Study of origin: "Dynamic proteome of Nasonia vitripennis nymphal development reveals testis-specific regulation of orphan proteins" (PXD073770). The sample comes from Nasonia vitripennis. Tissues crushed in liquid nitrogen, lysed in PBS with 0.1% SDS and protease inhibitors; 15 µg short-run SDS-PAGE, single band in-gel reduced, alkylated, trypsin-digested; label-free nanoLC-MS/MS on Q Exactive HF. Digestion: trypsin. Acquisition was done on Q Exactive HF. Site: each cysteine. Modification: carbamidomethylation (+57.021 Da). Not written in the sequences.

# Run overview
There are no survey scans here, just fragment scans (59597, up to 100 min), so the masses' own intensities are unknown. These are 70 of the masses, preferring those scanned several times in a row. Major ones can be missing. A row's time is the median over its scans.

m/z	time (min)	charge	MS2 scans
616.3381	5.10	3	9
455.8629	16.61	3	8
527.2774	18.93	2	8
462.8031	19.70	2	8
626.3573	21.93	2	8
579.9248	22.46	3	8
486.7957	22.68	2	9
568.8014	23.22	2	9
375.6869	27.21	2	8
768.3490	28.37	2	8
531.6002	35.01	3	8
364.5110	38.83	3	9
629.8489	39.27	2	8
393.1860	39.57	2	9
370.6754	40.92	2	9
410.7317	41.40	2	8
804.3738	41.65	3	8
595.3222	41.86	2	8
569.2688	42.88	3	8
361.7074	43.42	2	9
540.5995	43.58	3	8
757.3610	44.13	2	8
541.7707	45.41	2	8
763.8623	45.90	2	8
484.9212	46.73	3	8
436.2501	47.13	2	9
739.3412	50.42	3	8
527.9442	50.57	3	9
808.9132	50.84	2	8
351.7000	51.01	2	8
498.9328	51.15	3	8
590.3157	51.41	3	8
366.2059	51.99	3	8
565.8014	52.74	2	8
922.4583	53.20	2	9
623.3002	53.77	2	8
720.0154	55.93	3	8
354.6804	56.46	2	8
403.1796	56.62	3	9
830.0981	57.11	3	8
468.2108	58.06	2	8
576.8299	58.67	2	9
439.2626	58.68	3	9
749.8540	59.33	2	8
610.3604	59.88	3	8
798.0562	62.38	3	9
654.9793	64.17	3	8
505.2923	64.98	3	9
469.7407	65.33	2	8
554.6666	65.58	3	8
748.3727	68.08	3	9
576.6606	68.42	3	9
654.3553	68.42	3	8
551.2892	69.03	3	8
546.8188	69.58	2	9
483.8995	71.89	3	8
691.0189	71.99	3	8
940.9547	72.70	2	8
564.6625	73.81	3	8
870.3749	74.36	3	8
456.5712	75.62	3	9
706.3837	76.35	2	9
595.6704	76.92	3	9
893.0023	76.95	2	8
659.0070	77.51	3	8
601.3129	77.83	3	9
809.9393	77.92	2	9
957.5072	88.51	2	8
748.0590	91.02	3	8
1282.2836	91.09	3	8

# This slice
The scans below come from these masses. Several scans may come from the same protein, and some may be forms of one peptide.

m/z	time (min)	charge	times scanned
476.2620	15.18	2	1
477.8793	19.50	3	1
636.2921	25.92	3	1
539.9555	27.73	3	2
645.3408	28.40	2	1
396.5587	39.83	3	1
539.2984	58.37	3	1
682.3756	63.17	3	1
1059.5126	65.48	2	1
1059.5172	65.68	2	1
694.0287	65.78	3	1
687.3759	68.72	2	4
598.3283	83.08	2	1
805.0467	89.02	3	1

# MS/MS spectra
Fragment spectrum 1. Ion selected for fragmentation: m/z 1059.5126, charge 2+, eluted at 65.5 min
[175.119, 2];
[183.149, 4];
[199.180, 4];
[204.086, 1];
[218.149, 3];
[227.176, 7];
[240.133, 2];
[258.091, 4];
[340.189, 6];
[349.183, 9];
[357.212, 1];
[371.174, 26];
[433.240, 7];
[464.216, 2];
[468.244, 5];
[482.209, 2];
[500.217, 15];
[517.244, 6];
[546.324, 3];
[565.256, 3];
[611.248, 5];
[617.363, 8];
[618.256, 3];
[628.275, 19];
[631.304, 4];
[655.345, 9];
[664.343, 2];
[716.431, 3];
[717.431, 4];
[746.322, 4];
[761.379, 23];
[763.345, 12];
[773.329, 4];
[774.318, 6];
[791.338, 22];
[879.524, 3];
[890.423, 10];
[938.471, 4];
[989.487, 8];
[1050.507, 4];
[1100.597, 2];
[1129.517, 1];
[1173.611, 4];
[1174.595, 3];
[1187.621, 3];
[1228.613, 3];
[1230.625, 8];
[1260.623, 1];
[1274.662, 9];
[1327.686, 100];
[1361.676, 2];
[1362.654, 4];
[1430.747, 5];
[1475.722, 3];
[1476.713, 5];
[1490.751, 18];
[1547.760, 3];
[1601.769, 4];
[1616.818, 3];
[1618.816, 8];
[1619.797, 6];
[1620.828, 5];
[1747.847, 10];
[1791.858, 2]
Peak identities: {"175.119": "y1", "349.183": "y3", "565.256": "y5", "761.379": "y7", "890.423": "y8", "989.487": "y9", "1173.611": "y11", "1230.625": "y12", "1327.686": "y13", "664.343": "y13(2+)", "1490.751": "y14", "1618.816": "y15", "1747.847": "y16", "258.091": "b2", "371.174": "b3", "500.217": "b4", "628.275": "b5", "791.338": "b6", "1228.613": "b11", "655.345": "y13-H2O(2+)", "1601.769": "y15-NH3", "482.209": "b4-H2O", "611.248": "b5-NH3", "773.329": "b6-H2O", "774.318": "b6-NH3", "763.345": "a6", "1050.507": "precursor-H2O(2+)", "340.189": "int(PIE)", "468.244": "int(PIEQ)", "631.304": "int(PIEQY)"}
Plausible peptides: {"CPIEQYPGIAVEPVTDSSR": "99%"}
From: NECAP PHear domain-containing protein (A0A7M7QHG1)
Likely also present: LLVDEANNDDNSVVALSQAK (2+, m/z 1058.03): y2 218.149, b2 227.176, y4 433.240, y5 546.324, y6 617.363, y7 716.431

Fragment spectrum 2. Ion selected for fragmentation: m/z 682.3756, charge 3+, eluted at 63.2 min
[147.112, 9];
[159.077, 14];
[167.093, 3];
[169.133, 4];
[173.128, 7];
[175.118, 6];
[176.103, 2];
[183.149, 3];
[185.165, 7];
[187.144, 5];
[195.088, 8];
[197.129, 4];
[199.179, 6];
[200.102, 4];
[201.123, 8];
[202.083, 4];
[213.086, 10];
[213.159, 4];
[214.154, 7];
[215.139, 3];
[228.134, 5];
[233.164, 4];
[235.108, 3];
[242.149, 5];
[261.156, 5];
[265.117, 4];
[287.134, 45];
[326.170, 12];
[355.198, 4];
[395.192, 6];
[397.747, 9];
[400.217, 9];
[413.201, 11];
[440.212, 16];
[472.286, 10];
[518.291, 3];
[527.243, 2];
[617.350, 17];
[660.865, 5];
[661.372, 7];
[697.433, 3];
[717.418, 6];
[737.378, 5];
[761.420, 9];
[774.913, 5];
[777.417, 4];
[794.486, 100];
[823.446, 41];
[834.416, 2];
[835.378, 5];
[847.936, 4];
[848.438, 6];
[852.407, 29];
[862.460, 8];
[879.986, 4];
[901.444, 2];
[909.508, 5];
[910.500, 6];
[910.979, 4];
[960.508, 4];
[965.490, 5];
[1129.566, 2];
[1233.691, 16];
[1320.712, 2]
Peak identities: {"175.118": "y1", "472.286": "y4", "697.433": "y6", "794.486": "y7", "397.747": "y7(2+)", "909.508": "y8", "1233.691": "y11", "617.350": "y11(2+)", "1320.712": "y12", "660.865": "y12(2+)", "774.913": "y14(2+)", "823.446": "y15(2+)", "879.986": "y16(2+)", "159.077": "b2", "287.134": "b3", "400.217": "b4", "228.134": "y4-NH3(2+)", "173.128": "int(LS-CO)", "200.102": "int(AQ)", "201.123": "int(LS)", "213.086": "int(PD)", "214.154": "int(QL-CO)", "242.149": "int(QL)", "326.170": "int(LPD)", "413.201": "int(PDLS)", "440.212": "int(PNLD)", "661.372": "y12(2+)+i"}
Plausible peptides: {"SAQLPDLSPNLDPPKPSIR": "99%"}
From: Glycogen debranching enzyme (A0A7M7IZC2)

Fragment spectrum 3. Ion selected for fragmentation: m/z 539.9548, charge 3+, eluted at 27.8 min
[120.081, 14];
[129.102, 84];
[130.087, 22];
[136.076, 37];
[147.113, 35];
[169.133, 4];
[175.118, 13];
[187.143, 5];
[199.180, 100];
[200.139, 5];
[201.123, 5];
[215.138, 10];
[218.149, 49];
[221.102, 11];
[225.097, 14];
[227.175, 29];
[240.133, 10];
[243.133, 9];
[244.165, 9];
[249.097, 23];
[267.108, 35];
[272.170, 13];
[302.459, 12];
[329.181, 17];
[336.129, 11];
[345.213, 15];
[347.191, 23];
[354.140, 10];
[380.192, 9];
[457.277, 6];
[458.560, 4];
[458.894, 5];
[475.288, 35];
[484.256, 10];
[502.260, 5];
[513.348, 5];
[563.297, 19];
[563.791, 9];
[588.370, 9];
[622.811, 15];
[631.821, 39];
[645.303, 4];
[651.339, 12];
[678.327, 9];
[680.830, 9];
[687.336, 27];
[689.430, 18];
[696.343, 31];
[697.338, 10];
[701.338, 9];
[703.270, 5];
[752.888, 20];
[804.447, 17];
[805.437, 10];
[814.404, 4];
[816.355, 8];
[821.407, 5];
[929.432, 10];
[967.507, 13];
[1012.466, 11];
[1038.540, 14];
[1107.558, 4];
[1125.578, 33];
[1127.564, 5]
Peak identities: {"147.113": "y1", "218.149": "y2", "347.191": "y3", "475.288": "y4", "588.370": "y5", "345.213": "y6(2+)", "804.447": "y7", "967.507": "y8", "484.256": "y8(2+)", "1038.540": "y9", "1125.578": "y10", "563.297": "y10(2+)", "631.821": "y11(2+)", "696.343": "y12(2+)", "752.888": "y13(2+)", "502.260": "y13(3+)", "227.175": "b2", "651.339": "b6", "814.404": "b7", "929.432": "b8", "129.102": "y1-H2O", "130.087": "y1-NH3", "200.139": "y2-H2O", "201.123": "y2-NH3", "329.181": "y3-H2O", "457.277": "y4-H2O", "1107.558": "y10-H2O", "622.811": "y11-H2O(2+)", "687.336": "y12-H2O(2+)", "1012.466": "b9-H2O", "199.180": "a2", "187.143": "int(TI-CO)", "215.138": "int(TI)", "225.097": "int(HS)", "243.133": "int(IE)", "249.097": "int(EH-H2O)", "267.108": "int(EH)", "336.129": "int(EHS-H2O)", "354.140": "int(EHS)", "380.192": "int(IEH)", "136.076": "imm Y"}
Plausible peptides: {"IIEHSAYDTIKEAK": "99%"}
From: Isocitrate dehydrogenase [NAD] subunit, mitochondrial (100115212, A0A7M7Q8T7)

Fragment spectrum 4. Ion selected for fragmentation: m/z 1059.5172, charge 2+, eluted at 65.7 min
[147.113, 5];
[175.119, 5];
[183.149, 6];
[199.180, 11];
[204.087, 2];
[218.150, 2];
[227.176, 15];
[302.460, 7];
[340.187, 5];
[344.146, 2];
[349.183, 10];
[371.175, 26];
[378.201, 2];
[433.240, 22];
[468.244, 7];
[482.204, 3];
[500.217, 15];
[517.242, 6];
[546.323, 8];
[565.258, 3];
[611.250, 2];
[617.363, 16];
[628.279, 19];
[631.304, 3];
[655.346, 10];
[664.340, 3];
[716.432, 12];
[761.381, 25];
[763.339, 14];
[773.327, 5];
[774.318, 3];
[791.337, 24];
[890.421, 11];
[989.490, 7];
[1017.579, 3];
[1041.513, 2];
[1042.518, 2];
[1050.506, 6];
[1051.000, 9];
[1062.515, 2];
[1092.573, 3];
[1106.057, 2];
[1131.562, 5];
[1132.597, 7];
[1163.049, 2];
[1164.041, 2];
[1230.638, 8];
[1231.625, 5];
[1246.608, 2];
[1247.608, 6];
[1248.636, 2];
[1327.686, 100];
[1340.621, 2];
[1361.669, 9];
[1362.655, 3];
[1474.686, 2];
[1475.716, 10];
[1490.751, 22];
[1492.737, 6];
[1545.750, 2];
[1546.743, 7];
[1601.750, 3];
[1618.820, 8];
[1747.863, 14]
The same precursor as scan 1 and at about the same time. The peaks in common include scan 1's y8, y9, y12, y13, y13(2+), y14, y15 and y16.
Peak identities: {"175.119": "y1", "349.183": "y3", "565.258": "y5", "761.381": "y7", "890.421": "y8", "989.490": "y9", "1230.638": "y12", "1327.686": "y13", "664.340": "y13(2+)", "1490.751": "y14", "1618.820": "y15", "1747.863": "y16", "371.175": "b3", "500.217": "b4", "628.279": "b5", "791.337": "b6", "1042.518": "y10-H2O", "655.346": "y13-H2O(2+)", "482.204": "b4-H2O", "611.250": "b5-NH3", "773.327": "b6-H2O", "774.318": "b6-NH3", "1340.621": "b12-NH3", "1050.506": "precursor-H2O(2+)", "1051.000": "precursor-NH3(2+)", "340.187": "int(PIE)", "468.244": "int(PIEQ)"}
Plausible peptides: {"CPIEQYPGIAVEPVTDSSR": "99%"}
From: NECAP PHear domain-containing protein (A0A7M7QHG1)
Likely also present: LLVDEANNDDNSVVALSQAK (2+, m/z 1058.03): y1 147.113, y2 218.150, b2 227.176, y4 433.240, y5 546.323, y6 617.363, y7 716.432, y15 1545.750

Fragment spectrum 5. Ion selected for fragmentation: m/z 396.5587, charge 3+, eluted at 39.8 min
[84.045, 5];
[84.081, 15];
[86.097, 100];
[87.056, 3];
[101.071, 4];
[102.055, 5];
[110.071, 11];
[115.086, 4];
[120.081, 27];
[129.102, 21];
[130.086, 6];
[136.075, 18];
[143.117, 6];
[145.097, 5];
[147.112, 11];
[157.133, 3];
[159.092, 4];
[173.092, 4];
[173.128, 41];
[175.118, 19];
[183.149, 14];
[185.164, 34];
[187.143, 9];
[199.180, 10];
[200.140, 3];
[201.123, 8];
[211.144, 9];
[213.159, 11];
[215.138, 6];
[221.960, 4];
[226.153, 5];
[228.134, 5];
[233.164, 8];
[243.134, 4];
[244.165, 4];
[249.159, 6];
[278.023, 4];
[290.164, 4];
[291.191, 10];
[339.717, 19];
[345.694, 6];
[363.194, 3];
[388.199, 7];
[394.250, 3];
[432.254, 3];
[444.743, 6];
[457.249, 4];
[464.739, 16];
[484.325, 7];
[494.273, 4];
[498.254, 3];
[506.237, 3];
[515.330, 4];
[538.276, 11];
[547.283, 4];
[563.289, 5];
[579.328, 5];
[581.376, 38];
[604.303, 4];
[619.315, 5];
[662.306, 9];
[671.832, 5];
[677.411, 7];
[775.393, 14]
Peak identities: {"175.118": "y1", "432.254": "y3", "547.283": "y4", "662.306": "y5", "775.393": "y6", "388.199": "y6(2+)", "444.743": "y7(2+)", "494.273": "y8(2+)", "201.123": "b2", "173.128": "a2", "84.045": "imm E-H2O", "84.081": "imm K-NH3", "86.097": "imm L/I", "102.055": "imm E"}
Plausible peptides: {"SIVLLDDKER": "99%"}
From: ER membrane protein complex subunit 1 (A0A7M7T7T1)

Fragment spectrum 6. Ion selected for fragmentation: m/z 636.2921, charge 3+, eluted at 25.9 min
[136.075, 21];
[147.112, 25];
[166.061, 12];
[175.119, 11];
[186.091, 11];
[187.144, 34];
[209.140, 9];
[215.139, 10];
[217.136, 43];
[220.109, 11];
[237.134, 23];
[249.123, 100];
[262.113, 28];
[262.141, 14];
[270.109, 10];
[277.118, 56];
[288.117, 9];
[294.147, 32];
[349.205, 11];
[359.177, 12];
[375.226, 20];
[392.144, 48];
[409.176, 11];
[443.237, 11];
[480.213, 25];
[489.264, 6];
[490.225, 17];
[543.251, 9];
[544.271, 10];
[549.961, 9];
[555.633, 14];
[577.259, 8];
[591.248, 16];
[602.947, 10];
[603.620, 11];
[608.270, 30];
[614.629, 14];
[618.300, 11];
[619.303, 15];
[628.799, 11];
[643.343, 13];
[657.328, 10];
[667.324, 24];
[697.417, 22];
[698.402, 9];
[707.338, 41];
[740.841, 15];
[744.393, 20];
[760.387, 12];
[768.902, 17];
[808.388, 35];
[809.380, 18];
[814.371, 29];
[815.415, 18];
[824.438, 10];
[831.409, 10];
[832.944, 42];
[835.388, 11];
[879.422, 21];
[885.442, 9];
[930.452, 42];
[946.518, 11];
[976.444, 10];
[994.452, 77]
Peak identities: none made
Plausible peptides: no reliable match

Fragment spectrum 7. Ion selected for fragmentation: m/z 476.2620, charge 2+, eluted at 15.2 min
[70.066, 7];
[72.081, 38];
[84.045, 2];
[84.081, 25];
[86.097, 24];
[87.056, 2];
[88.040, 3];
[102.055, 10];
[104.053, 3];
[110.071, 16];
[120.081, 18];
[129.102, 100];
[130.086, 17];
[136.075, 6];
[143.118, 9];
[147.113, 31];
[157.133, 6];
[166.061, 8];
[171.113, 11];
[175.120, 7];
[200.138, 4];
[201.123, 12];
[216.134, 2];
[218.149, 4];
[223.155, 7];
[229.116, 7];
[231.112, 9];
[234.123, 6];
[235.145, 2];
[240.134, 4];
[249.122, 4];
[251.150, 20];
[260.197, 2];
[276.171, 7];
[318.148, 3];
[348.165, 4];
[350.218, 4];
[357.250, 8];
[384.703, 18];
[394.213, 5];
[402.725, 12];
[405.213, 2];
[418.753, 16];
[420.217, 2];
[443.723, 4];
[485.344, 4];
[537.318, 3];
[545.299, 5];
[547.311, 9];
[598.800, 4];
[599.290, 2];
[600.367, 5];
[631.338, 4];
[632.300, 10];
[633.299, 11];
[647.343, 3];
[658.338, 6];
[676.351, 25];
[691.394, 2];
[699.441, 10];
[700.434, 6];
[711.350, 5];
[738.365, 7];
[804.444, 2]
Peak identities: {"147.113": "y1", "260.197": "y2", "547.311": "y5", "676.351": "y6", "804.444": "y7", "402.725": "y7(2+)", "276.171": "b2", "405.213": "b3", "129.102": "y1-H2O", "130.086": "y1-NH3", "658.338": "y6-H2O", "394.213": "y7-NH3(2+)", "84.045": "imm E-H2O", "84.081": "imm K-NH3", "86.097": "imm L/I", "102.055": "imm E", "120.081": "imm F"}
Plausible peptides: {"FKEGETIK": "99%"}
From: NECAP PHear domain-containing protein (A0A7M7QHG1)
Likely also present: LHVDKPIK (2+, m/z 475.30): b2 251.150, b3 350.218, y3 357.250, y4 485.344, y5 600.367, y6 699.441

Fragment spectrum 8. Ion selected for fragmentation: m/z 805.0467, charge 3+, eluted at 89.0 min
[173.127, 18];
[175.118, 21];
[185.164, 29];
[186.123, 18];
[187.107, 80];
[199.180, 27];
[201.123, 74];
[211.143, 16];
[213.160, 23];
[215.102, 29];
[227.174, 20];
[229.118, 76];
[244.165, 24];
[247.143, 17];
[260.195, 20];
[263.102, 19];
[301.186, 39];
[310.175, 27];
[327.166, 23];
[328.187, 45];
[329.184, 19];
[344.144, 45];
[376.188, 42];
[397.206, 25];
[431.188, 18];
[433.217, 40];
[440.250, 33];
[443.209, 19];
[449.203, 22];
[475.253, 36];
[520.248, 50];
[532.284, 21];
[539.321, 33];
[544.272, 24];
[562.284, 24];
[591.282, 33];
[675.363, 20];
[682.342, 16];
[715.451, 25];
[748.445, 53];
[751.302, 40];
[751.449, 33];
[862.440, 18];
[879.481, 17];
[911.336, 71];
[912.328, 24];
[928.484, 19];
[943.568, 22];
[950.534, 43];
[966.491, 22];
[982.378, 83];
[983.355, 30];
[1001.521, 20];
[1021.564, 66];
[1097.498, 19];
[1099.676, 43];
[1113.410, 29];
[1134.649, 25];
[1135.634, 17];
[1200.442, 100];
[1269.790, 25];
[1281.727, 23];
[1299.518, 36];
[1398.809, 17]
Peak identities: {"175.118": "y1", "376.188": "y3", "433.217": "y4", "520.248": "y5", "591.282": "y6", "751.302": "y7", "911.336": "y8", "982.378": "y9", "1113.410": "y10", "1200.442": "y11", "1299.518": "y12", "187.107": "b2", "449.203": "b4", "562.284": "b5", "675.363": "b6", "1001.521": "b10", "431.188": "b4-H2O", "544.272": "b5-H2O", "327.166": "int(PSAA)", "440.250": "int(PSAAL)", "475.253": "int(VFDL)"}
Plausible peptides: {"SVFDLLPSAALVSMACCASGSNR": "99%"}
From: Glycogen debranching enzyme (A0A7M7IZC2)

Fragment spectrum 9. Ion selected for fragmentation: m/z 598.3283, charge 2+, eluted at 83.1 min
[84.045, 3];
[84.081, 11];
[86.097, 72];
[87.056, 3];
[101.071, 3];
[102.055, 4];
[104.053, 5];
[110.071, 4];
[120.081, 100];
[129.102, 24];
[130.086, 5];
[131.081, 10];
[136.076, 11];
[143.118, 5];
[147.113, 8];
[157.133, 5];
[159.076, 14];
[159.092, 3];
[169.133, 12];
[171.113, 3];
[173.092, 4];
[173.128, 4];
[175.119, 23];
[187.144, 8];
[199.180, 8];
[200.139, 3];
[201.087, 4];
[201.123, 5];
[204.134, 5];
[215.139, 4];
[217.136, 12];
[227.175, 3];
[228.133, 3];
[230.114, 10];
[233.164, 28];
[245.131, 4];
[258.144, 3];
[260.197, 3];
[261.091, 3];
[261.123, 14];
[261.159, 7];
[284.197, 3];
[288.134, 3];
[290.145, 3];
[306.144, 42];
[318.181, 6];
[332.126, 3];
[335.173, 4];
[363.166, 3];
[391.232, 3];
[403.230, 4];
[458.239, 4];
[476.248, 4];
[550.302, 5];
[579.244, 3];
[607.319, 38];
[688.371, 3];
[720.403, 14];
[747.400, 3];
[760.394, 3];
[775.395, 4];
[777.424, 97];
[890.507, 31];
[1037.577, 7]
Peak identities: {"175.119": "y1", "290.145": "y2", "403.230": "y3", "550.302": "y4", "607.319": "y5", "720.403": "y6", "777.424": "y7", "890.507": "y8", "1037.577": "y9", "159.076": "b2", "306.144": "b3", "476.248": "b5", "760.394": "y7-NH3", "288.134": "b3-H2O", "458.239": "b5-H2O", "131.081": "a2", "143.118": "int(IG-CO)", "171.113": "int(IG)", "228.133": "int(GLG)", "233.164": "int(FI-CO)", "261.159": "int(FI)", "284.197": "int(IGL)", "318.181": "int(FIG)", "86.097": "imm L/I", "120.081": "imm F"}
Plausible peptides: {"SAFIGLGFLDR": "99%"}
From: NECAP PHear domain-containing protein (A0A7M7QHG1)

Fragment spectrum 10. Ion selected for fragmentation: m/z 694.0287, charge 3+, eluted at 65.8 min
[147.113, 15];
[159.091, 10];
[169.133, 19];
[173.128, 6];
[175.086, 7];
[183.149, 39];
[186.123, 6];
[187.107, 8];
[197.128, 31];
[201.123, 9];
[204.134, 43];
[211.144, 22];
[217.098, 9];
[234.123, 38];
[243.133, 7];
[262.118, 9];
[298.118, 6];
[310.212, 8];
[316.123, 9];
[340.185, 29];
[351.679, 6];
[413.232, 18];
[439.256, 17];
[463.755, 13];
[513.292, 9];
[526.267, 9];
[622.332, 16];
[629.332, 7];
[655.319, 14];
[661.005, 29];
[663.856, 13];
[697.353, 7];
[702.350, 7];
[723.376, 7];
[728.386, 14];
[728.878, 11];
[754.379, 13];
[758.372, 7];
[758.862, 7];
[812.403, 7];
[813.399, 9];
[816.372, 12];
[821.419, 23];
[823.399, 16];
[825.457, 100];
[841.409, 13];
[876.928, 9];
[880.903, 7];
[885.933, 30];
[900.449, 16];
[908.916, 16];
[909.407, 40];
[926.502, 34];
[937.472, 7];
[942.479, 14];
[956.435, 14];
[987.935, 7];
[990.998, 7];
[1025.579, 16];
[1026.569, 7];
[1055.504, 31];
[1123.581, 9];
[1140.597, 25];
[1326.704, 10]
Peak identities: {"147.113": "y1", "204.134": "y2", "629.332": "y6", "825.457": "y8", "413.232": "y8(2+)", "926.502": "y9", "463.755": "y9(2+)", "1025.579": "y10", "513.292": "y10(2+)", "1140.597": "y11", "1326.704": "y13", "663.856": "y13(2+)", "728.386": "y14(2+)", "821.419": "y15(2+)", "885.933": "y16(2+)", "942.479": "y17(2+)", "990.998": "y18(2+)", "661.005": "y18(3+)", "197.128": "b2", "310.212": "b3", "439.256": "b4", "754.379": "b6", "841.409": "b7", "1055.504": "b9", "186.123": "y2-H2O", "187.107": "y2-NH3", "1123.581": "y11-NH3", "812.403": "y15-H2O(2+)", "876.928": "y16-H2O(2+)", "823.399": "b7-H2O", "169.133": "a2", "173.128": "int(VT-CO)", "183.149": "int(PI-CO)", "201.123": "int(VT)", "211.144": "int(PI)", "243.133": "int(IE)", "340.185": "int(PIE)", "526.267": "int(PIEW)", "622.332": "int(PVRGPD)", "159.091": "imm W"}
Plausible peptides: {"VPIEWESVDVTPVRGPDGK": "99%"}
From: Isocitrate dehydrogenase [NAD] subunit, mitochondrial (100115212, A0A7M7Q8T7)

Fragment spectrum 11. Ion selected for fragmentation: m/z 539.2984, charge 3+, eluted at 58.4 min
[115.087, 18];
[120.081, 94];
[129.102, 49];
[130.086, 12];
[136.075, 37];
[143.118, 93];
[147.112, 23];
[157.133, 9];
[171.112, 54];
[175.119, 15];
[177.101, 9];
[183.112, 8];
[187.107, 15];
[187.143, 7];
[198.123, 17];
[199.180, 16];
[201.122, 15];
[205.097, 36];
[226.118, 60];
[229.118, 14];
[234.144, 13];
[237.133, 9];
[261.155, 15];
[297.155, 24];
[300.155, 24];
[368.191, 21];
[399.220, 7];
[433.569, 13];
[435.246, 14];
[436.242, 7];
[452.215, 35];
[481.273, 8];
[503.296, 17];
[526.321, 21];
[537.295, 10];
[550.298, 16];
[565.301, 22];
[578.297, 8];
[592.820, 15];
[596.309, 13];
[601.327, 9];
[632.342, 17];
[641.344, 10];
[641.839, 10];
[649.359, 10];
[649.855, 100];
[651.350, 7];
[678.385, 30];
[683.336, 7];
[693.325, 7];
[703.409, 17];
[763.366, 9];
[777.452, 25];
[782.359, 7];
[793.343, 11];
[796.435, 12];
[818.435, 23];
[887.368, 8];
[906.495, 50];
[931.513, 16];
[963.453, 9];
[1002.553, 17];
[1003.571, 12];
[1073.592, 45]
Peak identities: {"147.112": "y1", "261.155": "y2", "503.296": "y4", "703.409": "y6", "818.435": "y7", "931.513": "y8", "1002.553": "y9", "1073.592": "y10", "537.295": "y10(2+)", "601.327": "y11(2+)", "649.855": "y12(2+)", "433.569": "y12(3+)", "205.097": "b2", "129.102": "y1-H2O", "130.086": "y1-NH3", "592.820": "y11-NH3(2+)", "641.344": "y12-NH3(2+)", "177.101": "a2", "297.155": "int(PQA)", "368.191": "int(PQAA)", "481.273": "int(PQAAI)", "120.081": "imm F"}
Plausible peptides: {"FGIPQAAIDSINKNK": "99%"}
From: Isocitrate dehydrogenase [NAD] subunit, mitochondrial (100115212, A0A7M7Q8T7)
Likely also present: AVEVLISMSK (2+, m/z 538.80): b2 171.112, y2 234.144, b3 300.155, b4 399.220, y4 452.215, y5 565.301, y6 678.385, y7 777.452, y8 906.495

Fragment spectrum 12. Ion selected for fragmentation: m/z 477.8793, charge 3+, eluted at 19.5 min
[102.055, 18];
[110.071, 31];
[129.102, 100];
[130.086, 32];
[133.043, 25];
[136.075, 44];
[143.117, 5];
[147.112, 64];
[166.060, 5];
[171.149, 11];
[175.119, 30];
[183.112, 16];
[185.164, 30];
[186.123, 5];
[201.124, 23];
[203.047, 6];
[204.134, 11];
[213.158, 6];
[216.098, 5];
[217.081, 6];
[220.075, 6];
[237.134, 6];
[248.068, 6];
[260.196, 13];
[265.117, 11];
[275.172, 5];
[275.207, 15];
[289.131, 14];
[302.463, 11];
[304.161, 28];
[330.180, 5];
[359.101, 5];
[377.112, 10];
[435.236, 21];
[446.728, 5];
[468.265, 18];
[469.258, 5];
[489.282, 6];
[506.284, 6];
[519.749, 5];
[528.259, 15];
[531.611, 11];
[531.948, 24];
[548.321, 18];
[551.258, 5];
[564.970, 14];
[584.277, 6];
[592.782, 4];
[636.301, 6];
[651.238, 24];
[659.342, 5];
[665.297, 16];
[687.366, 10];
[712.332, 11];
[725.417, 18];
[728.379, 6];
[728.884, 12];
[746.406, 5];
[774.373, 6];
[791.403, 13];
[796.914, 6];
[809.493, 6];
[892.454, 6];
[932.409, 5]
Peak identities: {"147.112": "y1", "275.207": "y2", "435.236": "y3", "548.321": "y4", "791.403": "y6", "892.454": "y7", "446.728": "y7(2+)", "528.259": "y8(2+)", "592.782": "y9(2+)", "636.301": "y10(2+)", "248.068": "b2", "377.112": "b3", "129.102": "y1-H2O", "130.086": "y1-NH3", "330.180": "y5-H2O(2+)", "774.373": "y6-NH3", "519.749": "y8-NH3(2+)", "584.277": "y9-NH3(2+)", "359.101": "b3-H2O", "133.043": "a1", "220.075": "a2", "102.055": "imm E", "136.075": "imm Y"}
Plausible peptides: {"CSEYTNEICKK": "99%"}
From: Isocitrate dehydrogenase [NAD] subunit, mitochondrial (100115212, A0A7M7Q8T7)

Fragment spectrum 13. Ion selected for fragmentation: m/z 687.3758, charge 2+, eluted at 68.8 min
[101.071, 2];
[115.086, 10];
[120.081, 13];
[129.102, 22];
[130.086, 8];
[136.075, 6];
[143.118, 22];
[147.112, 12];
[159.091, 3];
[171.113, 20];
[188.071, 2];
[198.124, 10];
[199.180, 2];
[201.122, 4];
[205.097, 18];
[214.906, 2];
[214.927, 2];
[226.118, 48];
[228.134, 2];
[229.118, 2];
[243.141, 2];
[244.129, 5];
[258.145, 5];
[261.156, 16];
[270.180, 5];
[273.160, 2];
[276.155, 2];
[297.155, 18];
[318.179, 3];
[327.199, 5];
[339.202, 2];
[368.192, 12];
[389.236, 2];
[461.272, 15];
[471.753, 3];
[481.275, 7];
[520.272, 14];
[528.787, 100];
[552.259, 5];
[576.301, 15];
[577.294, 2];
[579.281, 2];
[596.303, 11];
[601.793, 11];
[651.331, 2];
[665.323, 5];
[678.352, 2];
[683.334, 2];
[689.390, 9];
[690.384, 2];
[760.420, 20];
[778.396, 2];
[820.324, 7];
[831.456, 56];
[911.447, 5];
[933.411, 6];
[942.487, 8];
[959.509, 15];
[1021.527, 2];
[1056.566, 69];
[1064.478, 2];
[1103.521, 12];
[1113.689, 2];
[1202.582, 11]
Compared with scan 11, this peptide measures about 242.14 Da lighter. Recurring here: that scan's b2, y1 and y2. Moved by the same mass: that scan's y6 to 461.272 (y4 here), y7 to 576.301 (y5 here), y8 to 689.390 (y6 here), y9 to 760.420 (y7 here), y10 to 831.456 (y8 here).
Peak identities: {"147.112": "y1", "261.156": "y2", "461.272": "y4", "576.301": "y5", "689.390": "y6", "760.420": "y7", "831.456": "y8", "959.509": "y9", "1056.566": "y10", "528.787": "y10(2+)", "205.097": "b2", "318.179": "b3", "129.102": "y1-H2O", "130.086": "y1-NH3", "244.129": "y2-NH3", "942.487": "y9-NH3", "471.753": "y9-NH3(2+)", "520.272": "y10-NH3(2+)", "143.118": "int(GI-CO)", "171.113": "int(GI)", "198.124": "int(PQ-CO)", "201.122": "int(SI)", "226.118": "int(PQ)", "228.134": "int(IN)", "229.118": "int(ID)", "297.155": "int(PQA)", "339.202": "int(IPQ)", "368.192": "int(PQAA)", "481.275": "int(PQAAI)", "596.303": "int(PQAAID)", "101.071": "imm Q", "120.081": "imm F"}
Plausible peptides: {"FGIPQAAIDSINK": "99%"}
From: Isocitrate dehydrogenase [NAD] subunit, mitochondrial (100115212, A0A7M7Q8T7)

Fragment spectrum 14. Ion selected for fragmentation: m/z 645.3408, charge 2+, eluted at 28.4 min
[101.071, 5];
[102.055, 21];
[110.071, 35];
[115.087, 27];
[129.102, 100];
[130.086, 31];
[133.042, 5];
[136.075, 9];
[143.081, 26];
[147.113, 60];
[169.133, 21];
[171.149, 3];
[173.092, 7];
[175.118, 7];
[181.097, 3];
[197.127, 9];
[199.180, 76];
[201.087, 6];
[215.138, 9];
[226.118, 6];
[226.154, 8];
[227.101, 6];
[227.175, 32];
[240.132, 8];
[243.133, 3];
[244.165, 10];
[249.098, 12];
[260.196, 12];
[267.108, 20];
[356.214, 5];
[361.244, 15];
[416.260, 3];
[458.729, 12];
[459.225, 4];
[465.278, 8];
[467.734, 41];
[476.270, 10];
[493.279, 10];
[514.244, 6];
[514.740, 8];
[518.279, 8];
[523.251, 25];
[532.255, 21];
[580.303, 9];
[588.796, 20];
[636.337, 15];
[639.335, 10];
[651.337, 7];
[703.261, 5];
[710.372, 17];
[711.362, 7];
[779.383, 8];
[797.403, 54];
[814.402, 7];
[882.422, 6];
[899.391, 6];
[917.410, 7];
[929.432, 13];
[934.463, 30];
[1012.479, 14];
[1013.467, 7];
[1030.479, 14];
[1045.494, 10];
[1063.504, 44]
Compared with scan 3, this peptide measures about 328.18 Da lighter. Shared peaks include scan 3's b2, b6, b7, b8 and y1. Shifted by that mass: scan 3's y5 to 260.196 (y2 here), y7 to 476.270 (y4 here), y8 to 639.335 (y5 here), y9 to 710.372 (y6 here), y10 to 797.403 (y7 here).
Peak identities: {"147.113": "y1", "260.196": "y2", "361.244": "y3", "476.270": "y4", "639.335": "y5", "710.372": "y6", "797.403": "y7", "934.463": "y8", "467.734": "y8(2+)", "1063.504": "y9", "532.255": "y9(2+)", "588.796": "y10(2+)", "227.175": "b2", "356.214": "b3", "493.279": "b4", "580.303": "b5", "651.337": "b6", "814.402": "b7", "929.432": "b8", "1030.479": "b9", "129.102": "y1-H2O", "130.086": "y1-NH3", "779.383": "y7-H2O", "458.729": "y8-H2O(2+)", "459.225": "y8-NH3(2+)", "1045.494": "y9-H2O", "523.251": "y9-H2O(2+)", "1012.479": "b9-H2O", "199.180": "a2", "465.278": "a4", "636.337": "precursor-H2O(2+)", "197.127": "int(TI-H2O)", "215.138": "int(TI)", "243.133": "int(IE)", "249.098": "int(EH-H2O)", "267.108": "int(EH)", "102.055": "imm E", "110.071": "imm H", "136.075": "imm Y"}
Plausible peptides: {"IIEHSAYDTIK": "99%"}
From: Isocitrate dehydrogenase [NAD] subunit, mitochondrial (100115212, A0A7M7Q8T7)

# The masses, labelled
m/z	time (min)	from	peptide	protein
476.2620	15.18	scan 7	FKEGETIK	NECAP PHear domain-containing protein (A0A7M7QHG1)
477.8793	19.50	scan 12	CSEYTNEICKK	Isocitrate dehydrogenase [NAD] subunit, mitochondrial (A0A7M7Q8T7)
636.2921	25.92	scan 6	unlabelled	-
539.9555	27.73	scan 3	IIEHSAYDTIKEAK	Isocitrate dehydrogenase [NAD] subunit, mitochondrial (A0A7M7Q8T7)
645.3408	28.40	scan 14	IIEHSAYDTIK	Isocitrate dehydrogenase [NAD] subunit, mitochondrial (A0A7M7Q8T7)
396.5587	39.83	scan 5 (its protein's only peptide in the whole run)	SIVLLDDKER	ER membrane protein complex subunit 1 (A0A7M7T7T1) (rests on one peptide)
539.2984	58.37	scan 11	FGIPQAAIDSINKNK	Isocitrate dehydrogenase [NAD] subunit, mitochondrial (A0A7M7Q8T7)
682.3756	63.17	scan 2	SAQLPDLSPNLDPPKPSIR	Glycogen debranching enzyme (A0A7M7IZC2)
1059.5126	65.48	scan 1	CPIEQYPGIAVEPVTDSSR	NECAP PHear domain-containing protein (A0A7M7QHG1)
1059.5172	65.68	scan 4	CPIEQYPGIAVEPVTDSSR	NECAP PHear domain-containing protein (A0A7M7QHG1)
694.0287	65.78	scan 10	VPIEWESVDVTPVRGPDGK	Isocitrate dehydrogenase [NAD] subunit, mitochondrial (A0A7M7Q8T7)
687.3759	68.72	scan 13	FGIPQAAIDSINK	Isocitrate dehydrogenase [NAD] subunit, mitochondrial (A0A7M7Q8T7)
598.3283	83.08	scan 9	SAFIGLGFLDR	NECAP PHear domain-containing protein (A0A7M7QHG1)
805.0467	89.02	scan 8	SVFDLLPSAALVSMACCASGSNR	Glycogen debranching enzyme (A0A7M7IZC2)

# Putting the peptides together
- Scans 1, 4, 7 and 9: 3 peptides of NECAP PHear domain-containing protein (A0A7M7QHG1). These scans cover residues 73-91, 104-114 and 152-159 of its 256 residues.
- Scans 2 and 8: 2 peptides of Glycogen debranching enzyme (A0A7M7IZC2). These scans cover residues 710-732 and 1125-1143 of its 1622 residues.
- Scans 3, 10, 11, 12, 13 and 14: 6 peptides of Isocitrate dehydrogenase [NAD] subunit, mitochondrial (100115212, A0A7M7Q8T7). These scans cover residues 68-101, 334-347 and 359-369 of its 375 residues.